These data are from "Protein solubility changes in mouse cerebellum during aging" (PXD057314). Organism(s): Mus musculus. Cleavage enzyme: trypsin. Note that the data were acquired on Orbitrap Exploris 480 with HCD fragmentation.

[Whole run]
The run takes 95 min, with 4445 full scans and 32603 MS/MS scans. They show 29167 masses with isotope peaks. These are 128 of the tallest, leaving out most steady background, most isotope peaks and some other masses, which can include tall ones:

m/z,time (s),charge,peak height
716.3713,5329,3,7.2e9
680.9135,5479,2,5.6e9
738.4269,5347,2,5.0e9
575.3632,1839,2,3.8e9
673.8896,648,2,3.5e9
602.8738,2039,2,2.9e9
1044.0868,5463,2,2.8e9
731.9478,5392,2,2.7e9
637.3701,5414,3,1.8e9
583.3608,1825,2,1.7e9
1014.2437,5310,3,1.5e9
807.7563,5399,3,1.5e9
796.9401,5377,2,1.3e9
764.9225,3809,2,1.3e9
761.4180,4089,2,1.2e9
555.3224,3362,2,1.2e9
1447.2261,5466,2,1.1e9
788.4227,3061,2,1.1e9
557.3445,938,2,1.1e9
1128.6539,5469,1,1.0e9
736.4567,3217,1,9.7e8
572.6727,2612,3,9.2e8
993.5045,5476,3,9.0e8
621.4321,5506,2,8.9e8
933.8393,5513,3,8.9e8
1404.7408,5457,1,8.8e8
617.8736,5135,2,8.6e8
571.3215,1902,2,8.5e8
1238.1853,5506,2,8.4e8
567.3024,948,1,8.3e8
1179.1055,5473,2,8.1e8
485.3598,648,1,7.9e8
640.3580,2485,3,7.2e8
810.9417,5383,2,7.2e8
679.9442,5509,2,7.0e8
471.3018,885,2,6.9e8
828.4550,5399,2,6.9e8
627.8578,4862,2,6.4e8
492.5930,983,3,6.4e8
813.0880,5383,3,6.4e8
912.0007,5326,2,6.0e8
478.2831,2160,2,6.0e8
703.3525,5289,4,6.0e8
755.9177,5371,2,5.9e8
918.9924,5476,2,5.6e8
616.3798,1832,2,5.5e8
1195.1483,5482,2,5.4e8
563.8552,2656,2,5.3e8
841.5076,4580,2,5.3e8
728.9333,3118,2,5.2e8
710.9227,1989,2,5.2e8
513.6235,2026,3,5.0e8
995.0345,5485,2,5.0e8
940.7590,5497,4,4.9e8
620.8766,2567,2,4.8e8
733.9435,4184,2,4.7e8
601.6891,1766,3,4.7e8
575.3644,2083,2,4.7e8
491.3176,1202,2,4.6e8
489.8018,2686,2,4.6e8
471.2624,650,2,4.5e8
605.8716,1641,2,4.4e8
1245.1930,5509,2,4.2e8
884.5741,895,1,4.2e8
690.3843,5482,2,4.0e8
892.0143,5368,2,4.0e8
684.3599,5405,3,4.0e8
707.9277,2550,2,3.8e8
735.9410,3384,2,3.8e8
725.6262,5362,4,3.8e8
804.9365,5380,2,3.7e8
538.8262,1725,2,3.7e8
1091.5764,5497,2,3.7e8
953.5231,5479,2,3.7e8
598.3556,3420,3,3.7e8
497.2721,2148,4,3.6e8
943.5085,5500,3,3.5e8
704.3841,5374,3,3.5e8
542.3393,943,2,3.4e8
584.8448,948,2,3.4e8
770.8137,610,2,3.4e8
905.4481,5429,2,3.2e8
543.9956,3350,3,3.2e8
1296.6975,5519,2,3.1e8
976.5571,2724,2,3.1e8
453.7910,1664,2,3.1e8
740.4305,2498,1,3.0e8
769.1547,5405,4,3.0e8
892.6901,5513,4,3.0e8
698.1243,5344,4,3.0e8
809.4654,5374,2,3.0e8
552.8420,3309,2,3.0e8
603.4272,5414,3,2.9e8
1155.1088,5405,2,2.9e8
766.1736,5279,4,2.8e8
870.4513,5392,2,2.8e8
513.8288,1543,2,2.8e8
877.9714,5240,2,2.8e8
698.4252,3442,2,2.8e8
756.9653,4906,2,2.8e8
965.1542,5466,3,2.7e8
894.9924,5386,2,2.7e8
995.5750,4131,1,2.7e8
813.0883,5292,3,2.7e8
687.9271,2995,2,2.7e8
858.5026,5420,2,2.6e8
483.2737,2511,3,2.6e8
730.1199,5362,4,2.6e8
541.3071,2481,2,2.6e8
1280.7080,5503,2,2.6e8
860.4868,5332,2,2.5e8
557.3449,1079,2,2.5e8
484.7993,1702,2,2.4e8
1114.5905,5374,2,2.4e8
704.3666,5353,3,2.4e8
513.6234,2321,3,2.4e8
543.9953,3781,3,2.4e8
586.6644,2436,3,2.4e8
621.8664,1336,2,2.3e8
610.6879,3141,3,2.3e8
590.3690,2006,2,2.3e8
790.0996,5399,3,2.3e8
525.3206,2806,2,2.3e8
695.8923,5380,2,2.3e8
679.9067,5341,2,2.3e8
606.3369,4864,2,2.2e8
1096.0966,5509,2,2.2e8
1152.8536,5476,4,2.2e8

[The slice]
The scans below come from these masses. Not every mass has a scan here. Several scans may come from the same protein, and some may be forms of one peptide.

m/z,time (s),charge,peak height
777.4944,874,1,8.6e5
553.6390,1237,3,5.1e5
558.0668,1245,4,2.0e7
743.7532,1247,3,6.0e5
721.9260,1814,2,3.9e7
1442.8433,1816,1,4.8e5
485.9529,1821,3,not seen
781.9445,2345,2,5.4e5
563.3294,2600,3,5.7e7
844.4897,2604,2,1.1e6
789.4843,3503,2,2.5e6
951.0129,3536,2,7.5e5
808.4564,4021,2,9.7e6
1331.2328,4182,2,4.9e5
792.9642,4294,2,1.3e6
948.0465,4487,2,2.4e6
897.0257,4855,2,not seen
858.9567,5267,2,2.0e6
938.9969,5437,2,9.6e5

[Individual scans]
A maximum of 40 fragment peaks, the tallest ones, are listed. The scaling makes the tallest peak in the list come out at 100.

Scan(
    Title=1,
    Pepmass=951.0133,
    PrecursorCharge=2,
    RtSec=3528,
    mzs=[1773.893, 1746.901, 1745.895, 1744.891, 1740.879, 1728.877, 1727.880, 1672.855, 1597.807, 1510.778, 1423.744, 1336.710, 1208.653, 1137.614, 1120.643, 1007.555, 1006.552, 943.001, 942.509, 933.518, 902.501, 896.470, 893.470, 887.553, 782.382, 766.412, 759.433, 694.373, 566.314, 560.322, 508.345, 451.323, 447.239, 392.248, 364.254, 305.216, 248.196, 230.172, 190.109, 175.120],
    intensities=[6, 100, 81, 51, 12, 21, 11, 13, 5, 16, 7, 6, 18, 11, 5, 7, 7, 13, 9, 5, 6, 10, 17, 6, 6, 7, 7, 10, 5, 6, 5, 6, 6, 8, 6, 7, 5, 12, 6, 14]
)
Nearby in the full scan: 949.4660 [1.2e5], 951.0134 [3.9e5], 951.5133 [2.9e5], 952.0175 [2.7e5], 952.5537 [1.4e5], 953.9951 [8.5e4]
Fragment assignments: 175.120: y1, 305.216: cleaved tag, 364.254: a1, 392.248: b1, 566.314: b3, 694.373: b4, 782.382: y6, 893.470: b6, 1006.552: b7, 1007.555: b7 isotope
ID: (tmtpro)-SSSQAQILSTQYQR 90%
Source protein: Golgb1 protein (Golgb1, B2RWW2)

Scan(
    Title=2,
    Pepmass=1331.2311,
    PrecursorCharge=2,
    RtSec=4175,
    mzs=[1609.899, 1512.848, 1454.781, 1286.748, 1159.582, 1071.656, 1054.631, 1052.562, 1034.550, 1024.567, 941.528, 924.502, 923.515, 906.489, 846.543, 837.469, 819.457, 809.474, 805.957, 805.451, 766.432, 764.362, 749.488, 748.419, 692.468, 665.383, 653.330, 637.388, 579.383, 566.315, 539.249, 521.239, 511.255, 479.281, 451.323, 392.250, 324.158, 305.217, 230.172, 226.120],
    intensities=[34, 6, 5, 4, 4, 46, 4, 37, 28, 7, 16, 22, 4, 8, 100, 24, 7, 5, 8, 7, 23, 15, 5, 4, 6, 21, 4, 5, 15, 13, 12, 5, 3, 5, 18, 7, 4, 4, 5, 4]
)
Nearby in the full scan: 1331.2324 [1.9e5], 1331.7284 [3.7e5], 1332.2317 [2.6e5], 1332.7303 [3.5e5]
Fragment assignments: 226.120: internal QP, 305.217: cleaved tag, 324.158: internal PPE, 392.250: b1, 451.323: y1, 479.281: b2, 539.249: internal PPESQ, 566.315: b3, 579.383: y2, 637.388: a4, 665.383: b4, 692.468: y3, 748.419: b5-H2O, 749.488: y4, 766.432: b5, 805.451: y12++, 805.957: y12++ isotope, 809.474: a6, 819.457: b6-H2O, 837.469: b6, 846.543: y5, 906.489: b7-H2O, 924.502: b7, 1024.567: a8, 1034.550: b8-H2O, 1052.562: b8, 1054.631: y7-NH3, 1071.656: y7, 1286.748: y9, 1512.848: y11, 1609.899: y12
ID: (tmtpro)-SSSVTASQPPESQPQPGLQK(tmtpro) 99%
Source protein: Protein PRRC2B (Prrc2b, Q7TPM1)

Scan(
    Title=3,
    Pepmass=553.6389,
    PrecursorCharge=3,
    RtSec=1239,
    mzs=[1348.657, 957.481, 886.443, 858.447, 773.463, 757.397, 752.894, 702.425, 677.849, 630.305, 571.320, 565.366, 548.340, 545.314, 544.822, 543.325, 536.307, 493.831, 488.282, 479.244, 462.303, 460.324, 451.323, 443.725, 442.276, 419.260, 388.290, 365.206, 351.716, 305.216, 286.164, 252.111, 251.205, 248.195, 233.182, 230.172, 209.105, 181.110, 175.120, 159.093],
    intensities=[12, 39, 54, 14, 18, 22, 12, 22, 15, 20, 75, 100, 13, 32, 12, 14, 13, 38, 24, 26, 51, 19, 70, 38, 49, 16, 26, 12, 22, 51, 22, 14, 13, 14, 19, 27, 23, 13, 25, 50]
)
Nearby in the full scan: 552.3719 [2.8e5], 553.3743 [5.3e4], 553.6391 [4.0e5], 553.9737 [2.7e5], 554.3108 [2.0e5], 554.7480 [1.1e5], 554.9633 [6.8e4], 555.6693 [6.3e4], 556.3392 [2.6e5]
Fragment assignments: 159.093: W immonium, 181.110: internal AH-CO, 209.105: internal AH, 252.111: internal HN, 286.164: b2++, 305.216: cleaved tag, 351.716: y3++, 442.276: b1, 443.725: b4++, 451.323: y1, 479.244: b5++, 543.325: a2, 548.340: y2-NH3, 565.366: y2, 571.320: b2, 702.425: y3, 757.397: b3, 773.463: y4, 858.447: a4, 886.443: b4, 957.481: b5
ID: (tmtpro)-HEWEAHNK(tmtpro) 99%
Source protein: Spectrin beta chain, non-erythrocytic 1 (Sptbn1, Q62261)

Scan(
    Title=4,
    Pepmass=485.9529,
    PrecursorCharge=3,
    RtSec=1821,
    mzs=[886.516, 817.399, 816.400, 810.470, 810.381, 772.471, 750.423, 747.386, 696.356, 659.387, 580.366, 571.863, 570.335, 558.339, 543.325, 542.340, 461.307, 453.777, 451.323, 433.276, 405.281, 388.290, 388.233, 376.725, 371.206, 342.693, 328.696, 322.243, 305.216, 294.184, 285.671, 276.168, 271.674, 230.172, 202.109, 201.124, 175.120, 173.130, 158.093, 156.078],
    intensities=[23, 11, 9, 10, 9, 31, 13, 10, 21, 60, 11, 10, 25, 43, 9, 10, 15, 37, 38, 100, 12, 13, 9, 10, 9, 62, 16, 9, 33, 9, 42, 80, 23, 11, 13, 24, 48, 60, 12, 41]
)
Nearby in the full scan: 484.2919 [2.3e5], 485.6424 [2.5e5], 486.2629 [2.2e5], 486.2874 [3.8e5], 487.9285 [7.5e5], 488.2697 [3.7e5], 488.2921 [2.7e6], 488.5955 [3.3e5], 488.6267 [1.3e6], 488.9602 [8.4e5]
Fragment assignments: 158.093: y1-NH3, 175.120: y1, 285.671: b2++, 305.216: cleaved tag, 342.693: b3++, 371.206: y3-NH3, 388.233: y3, 405.281: a1, 433.276: b1, 542.340: a2, 558.339: y5, 570.335: b2, 659.387: y6, 772.471: y7, 886.516: y8
ID: (tmtpro)-QHNLTAVNVR 98%
Source protein: GON-4-like protein (Gon4l, Q9DB00)

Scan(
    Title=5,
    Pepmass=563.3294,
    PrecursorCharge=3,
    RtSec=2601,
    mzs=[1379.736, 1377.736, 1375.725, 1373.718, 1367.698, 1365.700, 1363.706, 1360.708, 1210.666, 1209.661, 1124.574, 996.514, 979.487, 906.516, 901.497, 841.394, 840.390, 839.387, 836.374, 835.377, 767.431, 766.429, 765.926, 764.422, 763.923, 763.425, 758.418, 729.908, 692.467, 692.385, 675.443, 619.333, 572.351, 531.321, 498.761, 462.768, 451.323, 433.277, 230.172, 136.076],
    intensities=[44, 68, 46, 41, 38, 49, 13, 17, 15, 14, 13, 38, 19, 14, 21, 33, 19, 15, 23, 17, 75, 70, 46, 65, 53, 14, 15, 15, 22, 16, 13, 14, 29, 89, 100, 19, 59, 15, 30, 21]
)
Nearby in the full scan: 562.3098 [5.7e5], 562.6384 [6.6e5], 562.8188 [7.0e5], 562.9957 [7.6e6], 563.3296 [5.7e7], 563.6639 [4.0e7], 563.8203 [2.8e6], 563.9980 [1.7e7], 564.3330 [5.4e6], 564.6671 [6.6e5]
Fragment assignments: 136.076: Y immonium, 433.277: b1, 451.323: y1, 498.761: b5++, 572.351: b2-NH3, 619.333: b7++, 675.443: y3-NH3, 692.467: y3, 979.487: b5-NH3, 996.514: b5, 1124.574: b6
ID: (tmtpro)-QRYEDQLK(tmtpro) 98%
Source protein: ATPase family AAA domain-containing protein 3A (Atad3a, Q925I1)

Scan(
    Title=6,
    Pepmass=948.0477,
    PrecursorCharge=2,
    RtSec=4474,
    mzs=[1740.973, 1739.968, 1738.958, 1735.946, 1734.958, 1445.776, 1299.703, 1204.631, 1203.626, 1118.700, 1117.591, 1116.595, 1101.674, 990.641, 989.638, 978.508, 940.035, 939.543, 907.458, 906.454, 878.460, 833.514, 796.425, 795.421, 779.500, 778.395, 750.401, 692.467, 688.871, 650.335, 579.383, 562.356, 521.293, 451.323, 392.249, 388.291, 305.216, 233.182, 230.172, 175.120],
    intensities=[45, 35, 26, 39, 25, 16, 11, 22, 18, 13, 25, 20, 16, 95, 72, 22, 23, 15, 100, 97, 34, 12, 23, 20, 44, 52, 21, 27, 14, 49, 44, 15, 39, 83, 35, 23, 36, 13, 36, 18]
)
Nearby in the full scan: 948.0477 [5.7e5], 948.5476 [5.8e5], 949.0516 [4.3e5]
Fragment assignments: 305.216: cleaved tag, 392.249: b1, 451.323: y1, 521.293: b2, 562.356: y2-NH3, 579.383: y2, 650.335: b3, 692.467: y3, 750.401: a4, 778.395: b4, 779.500: y4, 878.460: a5, 906.454: b5, 907.458: b5 isotope, 989.638: y6, 1116.595: b7, 1117.591: b7 isotope, 1203.626: b8, 1204.631: b8 isotope
ID: (tmtpro)-SEEQQPLSLQK(tmtpro) 99%
Source protein: Kinase suppressor of Ras 2 (Ksr2, Q3UVC0)

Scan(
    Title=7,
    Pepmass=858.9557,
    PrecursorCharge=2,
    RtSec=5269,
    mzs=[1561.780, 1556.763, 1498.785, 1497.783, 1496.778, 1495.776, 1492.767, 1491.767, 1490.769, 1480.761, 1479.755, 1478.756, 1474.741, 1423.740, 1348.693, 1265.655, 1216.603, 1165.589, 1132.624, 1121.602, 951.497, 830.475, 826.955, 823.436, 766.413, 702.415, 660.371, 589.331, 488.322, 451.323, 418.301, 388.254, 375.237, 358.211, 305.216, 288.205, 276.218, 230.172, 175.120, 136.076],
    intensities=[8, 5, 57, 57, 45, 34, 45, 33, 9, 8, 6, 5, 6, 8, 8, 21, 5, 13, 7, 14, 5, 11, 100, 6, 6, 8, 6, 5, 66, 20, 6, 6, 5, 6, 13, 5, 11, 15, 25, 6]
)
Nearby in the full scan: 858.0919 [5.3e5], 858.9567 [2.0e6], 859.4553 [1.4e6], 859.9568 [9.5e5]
Fragment assignments: 136.076: Y immonium, 175.120: y1, 288.205: y2, 305.216: cleaved tag, 358.211: y3-NH3, 375.237: y3, 488.322: y4, 589.331: b4-CH4SO, 660.371: y6, 702.415: b5-CH4SO, 766.413: b5, 823.436: y7, 826.955: prec-CH4SO++, 830.475: b6-CH4SO, 951.497: y8, 1121.602: y10, 1165.589: b9-CH4SO, 1265.655: y12
ID: (tmtpro)-M(ox)GSGIQYGDISLR 99%
Source protein: Ras-related protein Rab-4B (Rab4b, Q91ZR1)

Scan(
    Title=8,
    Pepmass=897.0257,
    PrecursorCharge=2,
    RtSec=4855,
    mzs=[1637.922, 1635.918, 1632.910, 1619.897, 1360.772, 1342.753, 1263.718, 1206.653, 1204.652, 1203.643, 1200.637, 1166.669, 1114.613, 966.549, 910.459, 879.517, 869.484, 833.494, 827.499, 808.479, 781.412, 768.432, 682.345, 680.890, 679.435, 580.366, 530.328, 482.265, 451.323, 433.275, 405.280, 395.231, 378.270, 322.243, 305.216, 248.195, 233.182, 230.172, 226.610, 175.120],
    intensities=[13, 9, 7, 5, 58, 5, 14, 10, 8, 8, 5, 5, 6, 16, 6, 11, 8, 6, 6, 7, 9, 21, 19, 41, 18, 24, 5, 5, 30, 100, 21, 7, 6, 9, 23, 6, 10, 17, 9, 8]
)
Fragment assignments: 305.216: cleaved tag, 395.231: internal PPSI, 405.280: a1, 433.275: b1, 451.323: y1, 482.265: internal PPSIS, 530.328: b2, 580.366: y2, 679.435: y3, 680.890: y10++, 808.479: y4, 827.499: b5, 879.517: y5, 966.549: y6, 1114.613: b8, 1166.669: y8, 1263.718: y9, 1342.753: y10-H2O, 1360.772: y10
ID: (tmtpro)-QPPSISAEVEK(tmtpro) 99%
Source protein: Dystonin (Dst, Q91ZU6)

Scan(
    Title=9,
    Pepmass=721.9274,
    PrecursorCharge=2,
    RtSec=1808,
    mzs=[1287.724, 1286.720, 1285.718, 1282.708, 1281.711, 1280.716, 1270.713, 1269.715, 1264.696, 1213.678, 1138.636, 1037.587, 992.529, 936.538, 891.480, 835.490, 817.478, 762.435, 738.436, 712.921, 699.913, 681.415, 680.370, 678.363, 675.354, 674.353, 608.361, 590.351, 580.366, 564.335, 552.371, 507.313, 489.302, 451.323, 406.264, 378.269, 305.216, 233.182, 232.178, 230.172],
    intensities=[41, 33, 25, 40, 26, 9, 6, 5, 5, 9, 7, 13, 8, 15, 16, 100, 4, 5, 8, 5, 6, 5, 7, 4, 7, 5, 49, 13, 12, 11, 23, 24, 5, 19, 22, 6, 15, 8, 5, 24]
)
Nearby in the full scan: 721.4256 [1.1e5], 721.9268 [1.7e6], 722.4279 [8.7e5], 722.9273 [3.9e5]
Fragment assignments: 305.216: cleaved tag, 378.269: a1, 406.264: b1, 451.323: y1, 489.302: b2-H2O, 507.313: b2, 552.371: y2, 580.366: a3, 590.351: b3-H2O, 608.361: b3, 681.415: y3, 712.921: prec-H2O++, 738.436: y4, 762.435: b5, 817.478: y5-H2O, 835.490: y5, 891.480: b6, 936.538: y6, 992.529: b7, 1037.587: y7
ID: (tmtpro)-TTTPGETK(tmtpro) 99%
Source protein: Armadillo repeat-containing protein 1 (Armc1, Q9D7A8)

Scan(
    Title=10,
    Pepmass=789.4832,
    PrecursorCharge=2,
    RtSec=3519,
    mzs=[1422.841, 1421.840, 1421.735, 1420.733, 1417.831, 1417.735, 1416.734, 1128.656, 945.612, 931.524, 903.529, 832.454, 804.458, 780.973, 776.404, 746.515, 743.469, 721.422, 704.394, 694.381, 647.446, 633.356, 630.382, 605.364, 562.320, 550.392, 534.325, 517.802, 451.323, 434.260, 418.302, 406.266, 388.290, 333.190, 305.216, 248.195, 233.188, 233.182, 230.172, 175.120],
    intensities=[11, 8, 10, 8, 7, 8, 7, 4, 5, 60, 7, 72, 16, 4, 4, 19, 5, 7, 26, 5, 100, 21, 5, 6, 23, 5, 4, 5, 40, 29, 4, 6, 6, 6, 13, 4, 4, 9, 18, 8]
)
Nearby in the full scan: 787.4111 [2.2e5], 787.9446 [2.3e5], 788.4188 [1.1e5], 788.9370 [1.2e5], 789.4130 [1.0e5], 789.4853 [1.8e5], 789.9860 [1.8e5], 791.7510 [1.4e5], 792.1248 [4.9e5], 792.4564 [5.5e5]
Fragment assignments: 305.216: cleaved tag, 406.266: a1, 434.260: b1, 451.323: y1, 534.325: a2, 550.392: y2, 562.320: b2, 605.364: a3, 633.356: b3, 647.446: y3, 704.394: b4, 746.515: y4, 780.973: prec-NH3++, 804.458: a5, 832.454: b5, 903.529: a6, 931.524: b6, 945.612: y6
ID: (tmtpro)-EQAAQVPVK(tmtpro) 99%
Source protein: Protein PRRC2B (Prrc2b, Q7TPM1)

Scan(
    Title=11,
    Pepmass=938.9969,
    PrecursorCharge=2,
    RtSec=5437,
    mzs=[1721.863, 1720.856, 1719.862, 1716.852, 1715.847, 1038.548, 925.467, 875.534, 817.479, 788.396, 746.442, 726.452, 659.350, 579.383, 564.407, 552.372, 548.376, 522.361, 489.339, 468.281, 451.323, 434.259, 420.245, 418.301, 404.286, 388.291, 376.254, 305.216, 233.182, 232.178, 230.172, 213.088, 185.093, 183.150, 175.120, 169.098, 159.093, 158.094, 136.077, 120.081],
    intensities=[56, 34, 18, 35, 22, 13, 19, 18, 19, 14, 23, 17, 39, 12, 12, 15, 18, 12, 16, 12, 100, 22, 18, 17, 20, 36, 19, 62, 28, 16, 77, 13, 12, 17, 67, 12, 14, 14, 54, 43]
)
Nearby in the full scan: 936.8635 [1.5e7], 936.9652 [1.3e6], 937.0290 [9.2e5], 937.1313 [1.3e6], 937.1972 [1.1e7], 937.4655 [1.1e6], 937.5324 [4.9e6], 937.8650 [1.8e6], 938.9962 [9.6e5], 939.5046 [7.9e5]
Fragment assignments: 158.094: y1-NH3, 159.093: W immonium, 175.120: y1, 305.216: cleaved tag, 659.350: y6, 788.396: y7
ID: (tmtpro)-GWLEAVEEPTQTGR 60%; or other 40%
Source protein: Cullin-associated NEDD8-dissociated protein 2 (Cand2, Q6ZQ73), if the peptide is right

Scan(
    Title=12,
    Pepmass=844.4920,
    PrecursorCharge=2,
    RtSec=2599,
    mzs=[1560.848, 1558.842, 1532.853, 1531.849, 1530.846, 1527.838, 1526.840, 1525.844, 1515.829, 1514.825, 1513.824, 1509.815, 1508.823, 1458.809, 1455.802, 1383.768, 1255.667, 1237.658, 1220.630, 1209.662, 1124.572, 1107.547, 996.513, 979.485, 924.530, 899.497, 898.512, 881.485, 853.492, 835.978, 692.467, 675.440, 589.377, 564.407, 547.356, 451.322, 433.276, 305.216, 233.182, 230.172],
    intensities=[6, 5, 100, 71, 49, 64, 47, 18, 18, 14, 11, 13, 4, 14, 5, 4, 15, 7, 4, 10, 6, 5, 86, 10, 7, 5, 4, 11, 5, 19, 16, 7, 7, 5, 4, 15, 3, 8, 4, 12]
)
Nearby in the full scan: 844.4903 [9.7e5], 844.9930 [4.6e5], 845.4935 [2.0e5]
The same neutral mass as scan 5, in a different charge state and at about the same time. Shared peaks include scan 5's b1, b5, b6, y1 and y3.
Fragment assignments: 305.216: cleaved tag, 433.276: b1, 451.322: y1, 564.407: y2, 589.377: b2, 675.440: y3-NH3, 692.467: y3, 835.978: prec-NH3++, 853.492: a4, 881.485: b4, 979.485: b5-NH3, 996.513: b5, 1107.547: b6-NH3, 1124.572: b6, 1209.662: a7, 1220.630: b7-NH3, 1237.658: b7
ID: (tmtpro)-QRYEDQLK(tmtpro) 99%
Source protein: ATPase family AAA domain-containing protein 3A (Atad3a, Q925I1)

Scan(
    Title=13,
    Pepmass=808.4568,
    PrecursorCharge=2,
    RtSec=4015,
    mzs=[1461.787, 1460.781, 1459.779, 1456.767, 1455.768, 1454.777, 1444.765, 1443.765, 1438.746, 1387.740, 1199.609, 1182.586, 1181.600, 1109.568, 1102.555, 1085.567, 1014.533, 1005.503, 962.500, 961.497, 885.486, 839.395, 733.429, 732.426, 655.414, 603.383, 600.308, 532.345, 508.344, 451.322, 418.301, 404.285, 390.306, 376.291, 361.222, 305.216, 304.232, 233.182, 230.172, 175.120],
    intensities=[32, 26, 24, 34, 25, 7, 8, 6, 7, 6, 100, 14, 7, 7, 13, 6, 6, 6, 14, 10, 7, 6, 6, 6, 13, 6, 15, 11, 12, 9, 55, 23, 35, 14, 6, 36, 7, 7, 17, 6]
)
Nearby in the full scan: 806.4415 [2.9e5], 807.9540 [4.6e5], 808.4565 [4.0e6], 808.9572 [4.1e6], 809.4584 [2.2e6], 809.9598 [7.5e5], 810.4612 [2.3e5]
Fragment assignments: 305.216: cleaved tag, 376.291: a1, 404.285: b1, 451.322: y1, 508.344: y2, 532.345: b2, 603.383: b3, 655.414: y3, 732.426: b4, 961.497: b6
ID: (tmtpro)-VQAENDFGK(tmtpro) 99%
Source protein: Neurofascin (Nfasc, Q810U3)
Apparently also in the isolation window: (tmtpro)-IPPNSSNLEVSR/2 at m/z 808.96, with 175.120: y1, 361.222: y3, 1005.503: y9, 1102.555: y10, 1199.609: y11

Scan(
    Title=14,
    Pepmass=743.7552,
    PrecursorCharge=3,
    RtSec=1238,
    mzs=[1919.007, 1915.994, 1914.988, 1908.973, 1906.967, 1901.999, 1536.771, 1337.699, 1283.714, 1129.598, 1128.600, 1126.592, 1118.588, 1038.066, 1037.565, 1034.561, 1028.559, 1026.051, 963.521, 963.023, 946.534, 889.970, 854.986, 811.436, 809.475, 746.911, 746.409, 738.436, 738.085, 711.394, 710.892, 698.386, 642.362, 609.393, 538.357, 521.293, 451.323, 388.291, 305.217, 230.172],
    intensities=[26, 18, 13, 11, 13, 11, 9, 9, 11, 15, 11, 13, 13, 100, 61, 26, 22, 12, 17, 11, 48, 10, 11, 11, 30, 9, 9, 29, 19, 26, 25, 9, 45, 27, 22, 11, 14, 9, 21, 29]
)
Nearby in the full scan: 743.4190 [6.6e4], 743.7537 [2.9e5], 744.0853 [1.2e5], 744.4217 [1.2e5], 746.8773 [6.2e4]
Fragment assignments: 305.217: cleaved tag, 451.323: y1, 521.293: b2, 538.357: y2, 609.393: y3, 642.362: b7++, 710.892: b8++, 711.394: b8++ isotope, 738.436: y4, 746.409: b9++, 746.911: b9++ isotope, 809.475: y5, 854.986: y11++, 889.970: b12++, 946.534: y6, 1118.588: y8, 1283.714: b7
ID: (tmtpro)-SETGK(tmtpro)GDHAEASK(tmtpro) 99%
Source protein: APC membrane recruitment protein 2 (Amer2, Q8CCJ4)

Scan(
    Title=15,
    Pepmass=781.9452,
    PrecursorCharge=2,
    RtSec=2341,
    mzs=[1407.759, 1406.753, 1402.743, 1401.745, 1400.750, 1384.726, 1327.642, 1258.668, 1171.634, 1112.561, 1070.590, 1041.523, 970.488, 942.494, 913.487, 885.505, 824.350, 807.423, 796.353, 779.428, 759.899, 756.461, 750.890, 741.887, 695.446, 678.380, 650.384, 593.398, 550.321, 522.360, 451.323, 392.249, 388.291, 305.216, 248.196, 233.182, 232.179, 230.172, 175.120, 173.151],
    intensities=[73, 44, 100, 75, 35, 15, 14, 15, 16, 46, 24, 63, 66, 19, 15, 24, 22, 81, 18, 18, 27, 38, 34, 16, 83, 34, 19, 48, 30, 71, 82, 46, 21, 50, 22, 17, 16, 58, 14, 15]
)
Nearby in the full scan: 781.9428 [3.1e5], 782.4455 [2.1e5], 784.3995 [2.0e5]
Fragment assignments: 305.216: cleaved tag, 392.249: b1, 451.323: y1, 522.360: y2, 550.321: b3, 593.398: y3, 650.384: a4, 678.380: b4, 756.461: y4, 779.428: a5, 807.423: b5, 885.505: y5, 942.494: a6, 970.488: b6, 1041.523: b7, 1070.590: y7, 1112.561: b8, 1171.634: y8
ID: (tmtpro)-STGQEYAAK(tmtpro) 99%
Source protein: Serine/threonine-protein kinase 17B (Stk17b, Q8BG48)

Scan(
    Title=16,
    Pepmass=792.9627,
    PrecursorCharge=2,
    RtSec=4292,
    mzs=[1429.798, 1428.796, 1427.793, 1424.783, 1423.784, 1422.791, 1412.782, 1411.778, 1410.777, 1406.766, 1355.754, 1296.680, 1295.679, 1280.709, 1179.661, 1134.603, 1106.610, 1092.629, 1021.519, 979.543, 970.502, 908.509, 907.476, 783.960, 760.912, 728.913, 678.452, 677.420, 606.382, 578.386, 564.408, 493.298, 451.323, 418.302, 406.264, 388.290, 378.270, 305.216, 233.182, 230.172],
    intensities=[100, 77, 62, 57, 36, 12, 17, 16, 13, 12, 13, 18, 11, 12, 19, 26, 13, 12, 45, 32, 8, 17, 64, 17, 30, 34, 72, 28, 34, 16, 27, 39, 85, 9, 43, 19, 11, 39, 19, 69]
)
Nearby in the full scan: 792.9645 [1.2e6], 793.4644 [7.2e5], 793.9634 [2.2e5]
Fragment assignments: 305.216: cleaved tag, 378.270: a1, 406.264: b1, 451.323: y1, 493.298: b2, 564.408: y2, 578.386: a3, 606.382: b3, 677.420: b4, 678.452: y3, 783.960: prec-H2O++, 907.476: b6, 908.509: y5, 979.543: y6, 1021.519: b7, 1092.629: y7, 1106.610: a8, 1134.603: b8, 1179.661: y8
ID: (tmtpro)-TSLADDNLK(tmtpro) 99%
Source protein: Dystonin (Dst, Q91ZU6)

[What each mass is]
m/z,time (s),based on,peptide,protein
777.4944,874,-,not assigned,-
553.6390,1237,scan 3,(tmtpro)-HEWEAHNK(tmtpro),Sptbn1
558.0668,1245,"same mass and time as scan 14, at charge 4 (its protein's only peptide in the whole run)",(tmtpro)-SETGK(tmtpro)GDHAEASK(tmtpro),Amer2 (rests on one peptide)
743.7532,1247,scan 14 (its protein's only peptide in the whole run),(tmtpro)-SETGK(tmtpro)GDHAEASK(tmtpro),Amer2 (rests on one peptide)
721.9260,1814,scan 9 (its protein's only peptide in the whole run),(tmtpro)-TTTPGETK(tmtpro),Armc1 (rests on one peptide)
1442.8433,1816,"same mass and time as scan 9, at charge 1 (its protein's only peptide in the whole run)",(tmtpro)-TTTPGETK(tmtpro),Armc1 (rests on one peptide)
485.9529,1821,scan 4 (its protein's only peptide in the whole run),(tmtpro)-QHNLTAVNVR,Gon4l (rests on one peptide)
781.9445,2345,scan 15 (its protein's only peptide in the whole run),(tmtpro)-STGQEYAAK(tmtpro),Stk17b (rests on one peptide)
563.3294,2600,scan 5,(tmtpro)-QRYEDQLK(tmtpro),Atad3a
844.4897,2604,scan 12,(tmtpro)-QRYEDQLK(tmtpro),Atad3a
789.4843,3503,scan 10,(tmtpro)-EQAAQVPVK(tmtpro),Prrc2b
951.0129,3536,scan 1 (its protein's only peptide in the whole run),(tmtpro)-SSSQAQILSTQYQR,Golgb1 (rests on one peptide)
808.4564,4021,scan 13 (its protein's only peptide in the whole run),(tmtpro)-VQAENDFGK(tmtpro),Nfasc (rests on one peptide)
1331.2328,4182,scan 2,(tmtpro)-SSSVTASQPPESQPQPGLQK(tmtpro),Prrc2b
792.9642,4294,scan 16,(tmtpro)-TSLADDNLK(tmtpro),Dst
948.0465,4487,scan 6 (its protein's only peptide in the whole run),(tmtpro)-SEEQQPLSLQK(tmtpro),Ksr2 (rests on one peptide)
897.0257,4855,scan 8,(tmtpro)-QPPSISAEVEK(tmtpro),Dst
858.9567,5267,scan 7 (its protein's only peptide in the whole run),(tmtpro)-M(ox)GSGIQYGDISLR,Rab4b (rests on one peptide)
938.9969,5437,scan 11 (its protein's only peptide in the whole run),(tmtpro)-GWLEAVEEPTQTGR (uncertain),"Cand2, if the peptide is right (rests on one peptide)"

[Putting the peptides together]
- Scans 2 and 10: 2 peptides of Protein PRRC2B (Prrc2b, Q7TPM1). These scans cover residues 98-117 and 899-907 of its 1486 residues.
- Scans 8 and 16: 2 peptides of Dystonin (Dst, Q91ZU6). These scans cover residues 5892-5902 and 6597-6605 of its 7393 residues.